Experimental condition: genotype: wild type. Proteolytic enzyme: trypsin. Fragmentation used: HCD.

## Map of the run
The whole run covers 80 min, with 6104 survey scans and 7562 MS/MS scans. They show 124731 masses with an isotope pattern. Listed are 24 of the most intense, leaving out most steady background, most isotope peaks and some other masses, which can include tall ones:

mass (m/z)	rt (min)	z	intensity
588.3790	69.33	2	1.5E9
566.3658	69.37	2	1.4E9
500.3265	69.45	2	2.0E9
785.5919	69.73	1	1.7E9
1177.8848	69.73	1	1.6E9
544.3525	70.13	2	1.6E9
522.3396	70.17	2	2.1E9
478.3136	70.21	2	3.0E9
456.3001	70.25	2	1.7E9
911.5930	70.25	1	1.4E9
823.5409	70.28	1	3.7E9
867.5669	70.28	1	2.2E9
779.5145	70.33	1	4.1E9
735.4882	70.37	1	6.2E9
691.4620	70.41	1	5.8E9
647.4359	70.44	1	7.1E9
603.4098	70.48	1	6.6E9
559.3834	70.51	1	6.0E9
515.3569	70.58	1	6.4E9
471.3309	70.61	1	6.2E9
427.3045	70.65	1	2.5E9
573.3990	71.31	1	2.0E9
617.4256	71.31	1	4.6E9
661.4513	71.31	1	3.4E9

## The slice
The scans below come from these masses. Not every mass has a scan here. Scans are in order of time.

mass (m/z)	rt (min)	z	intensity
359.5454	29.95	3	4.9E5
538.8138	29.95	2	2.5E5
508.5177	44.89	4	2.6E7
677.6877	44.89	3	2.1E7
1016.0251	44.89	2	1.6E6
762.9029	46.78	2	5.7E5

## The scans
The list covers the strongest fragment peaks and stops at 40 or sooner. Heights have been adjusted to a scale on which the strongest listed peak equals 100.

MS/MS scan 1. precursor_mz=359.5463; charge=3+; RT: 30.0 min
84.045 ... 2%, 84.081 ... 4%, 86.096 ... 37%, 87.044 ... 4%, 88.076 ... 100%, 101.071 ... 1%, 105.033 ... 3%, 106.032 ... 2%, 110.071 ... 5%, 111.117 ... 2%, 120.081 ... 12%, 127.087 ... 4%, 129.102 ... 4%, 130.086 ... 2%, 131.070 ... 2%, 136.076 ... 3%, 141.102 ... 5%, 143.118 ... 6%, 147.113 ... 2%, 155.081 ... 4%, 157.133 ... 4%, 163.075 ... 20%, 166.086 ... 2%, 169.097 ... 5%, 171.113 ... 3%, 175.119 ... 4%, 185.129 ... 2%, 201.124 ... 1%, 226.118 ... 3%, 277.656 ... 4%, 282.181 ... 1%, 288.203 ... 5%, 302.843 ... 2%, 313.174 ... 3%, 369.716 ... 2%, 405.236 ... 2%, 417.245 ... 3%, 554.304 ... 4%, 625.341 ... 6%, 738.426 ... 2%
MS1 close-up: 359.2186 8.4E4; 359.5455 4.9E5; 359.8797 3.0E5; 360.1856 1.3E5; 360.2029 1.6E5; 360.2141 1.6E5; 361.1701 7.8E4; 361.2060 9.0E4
Rank 1: LGPALAHELR
Match confidence: very strong
Assigned peaks: 175.12 -> y1; 288.20 -> y2; 417.25 -> y3; 554.30 -> y4; 277.66 -> y4^2; 625.34 -> y5; 313.17 -> y5^2; 738.43 -> y6; 369.72 -> y6^2; 405.24 -> y7^2; 302.84 -> y8^3; 171.11 -> b2; 143.12 -> a2; 226.12 -> int. GPA; 282.18 -> int. PAL; 84.05 -> immonium E-18; 86.10 -> immonium L/I; 110.07 -> immonium H

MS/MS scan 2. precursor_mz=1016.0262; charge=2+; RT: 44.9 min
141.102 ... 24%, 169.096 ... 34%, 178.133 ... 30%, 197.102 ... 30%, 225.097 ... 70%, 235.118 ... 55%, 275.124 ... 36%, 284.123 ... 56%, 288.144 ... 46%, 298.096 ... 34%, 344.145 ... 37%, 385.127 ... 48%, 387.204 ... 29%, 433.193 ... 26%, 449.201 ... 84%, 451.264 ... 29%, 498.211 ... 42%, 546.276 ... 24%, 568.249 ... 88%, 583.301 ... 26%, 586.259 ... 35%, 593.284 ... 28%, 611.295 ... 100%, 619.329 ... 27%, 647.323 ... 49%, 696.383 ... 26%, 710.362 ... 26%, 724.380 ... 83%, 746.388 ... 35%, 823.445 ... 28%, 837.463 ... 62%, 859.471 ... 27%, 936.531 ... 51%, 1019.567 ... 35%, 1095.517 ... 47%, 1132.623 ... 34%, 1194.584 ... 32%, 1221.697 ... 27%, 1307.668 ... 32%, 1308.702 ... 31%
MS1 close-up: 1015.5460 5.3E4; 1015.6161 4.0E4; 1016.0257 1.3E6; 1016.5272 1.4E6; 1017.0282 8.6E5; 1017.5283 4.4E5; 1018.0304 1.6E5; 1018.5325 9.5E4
Rank 1: LLSHC[+57.0215]LLVTLASHHPADF
Match confidence: strong
Assigned peaks: 449.20 -> y4; 586.26 -> y5; 1095.52 -> y10; 1194.58 -> y11; 1307.67 -> y12; 451.26 -> b4; 611.30 -> b5; 724.38 -> b6; 837.46 -> b7; 936.53 -> b8; 1221.70 -> b11; 568.25 -> y5-18; 593.28 -> b5-18; 1019.57 -> b9-18; 583.30 -> a5; 696.38 -> a6; 141.10 -> int. PA-28; 169.10 -> int. PA; 197.10 -> int. SH-28; 225.10 -> int. SH; 235.12 -> int. HP; 275.12 -> int. HH; 284.12 -> int. PAD; 298.10 -> int. HC[+57.0215]; 385.13 -> int. SHC[+57.0215]; 387.20 -> int. C[+57.0215]LL; 433.19 -> int. ASHH; 498.21 -> int. LSHC[+57.0215]

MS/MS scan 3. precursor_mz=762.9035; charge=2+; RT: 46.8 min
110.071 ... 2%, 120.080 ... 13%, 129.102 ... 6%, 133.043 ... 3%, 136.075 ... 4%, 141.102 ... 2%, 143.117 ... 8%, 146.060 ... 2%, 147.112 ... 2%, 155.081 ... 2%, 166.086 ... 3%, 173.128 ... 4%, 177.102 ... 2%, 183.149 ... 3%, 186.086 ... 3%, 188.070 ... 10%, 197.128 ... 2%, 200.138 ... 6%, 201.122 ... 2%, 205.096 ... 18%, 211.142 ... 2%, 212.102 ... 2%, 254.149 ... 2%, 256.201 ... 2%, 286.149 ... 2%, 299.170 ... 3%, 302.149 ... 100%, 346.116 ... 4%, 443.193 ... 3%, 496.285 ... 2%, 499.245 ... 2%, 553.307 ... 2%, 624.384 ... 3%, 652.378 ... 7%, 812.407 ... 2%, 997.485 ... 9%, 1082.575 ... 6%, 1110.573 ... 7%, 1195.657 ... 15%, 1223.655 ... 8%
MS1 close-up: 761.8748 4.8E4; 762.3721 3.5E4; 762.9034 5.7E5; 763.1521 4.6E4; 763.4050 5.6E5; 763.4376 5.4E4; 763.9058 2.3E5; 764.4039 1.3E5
Rank 1: REPIGVC[+57.0215]GQIIPW
Match confidence: very strong
Assigned peaks: 205.10 -> y1; 302.15 -> y2; 286.15 -> b2; 496.29 -> b4; 553.31 -> b5; 652.38 -> b6; 812.41 -> b7; 997.49 -> b9; 499.25 -> b9^2; 1110.57 -> b10; 1223.66 -> b11; 624.38 -> a6; 1082.58 -> a10; 1195.66 -> a11; 183.15 -> int. PI-28; 186.09 -> int. GQ; 211.14 -> int. PI; 299.17 -> int. GQI; 346.12 -> int. C[+57.0215]GQ; 133.04 -> immonium C(cam)

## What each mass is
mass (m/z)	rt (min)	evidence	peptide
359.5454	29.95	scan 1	LGPALAHELR
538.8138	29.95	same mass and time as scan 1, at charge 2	LGPALAHELR
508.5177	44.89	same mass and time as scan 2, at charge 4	LLSHC[+57.0215]LLVTLASHHPADF
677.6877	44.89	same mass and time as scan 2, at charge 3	LLSHC[+57.0215]LLVTLASHHPADF
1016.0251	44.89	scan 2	LLSHC[+57.0215]LLVTLASHHPADF
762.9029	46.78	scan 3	REPIGVC[+57.0215]GQIIPW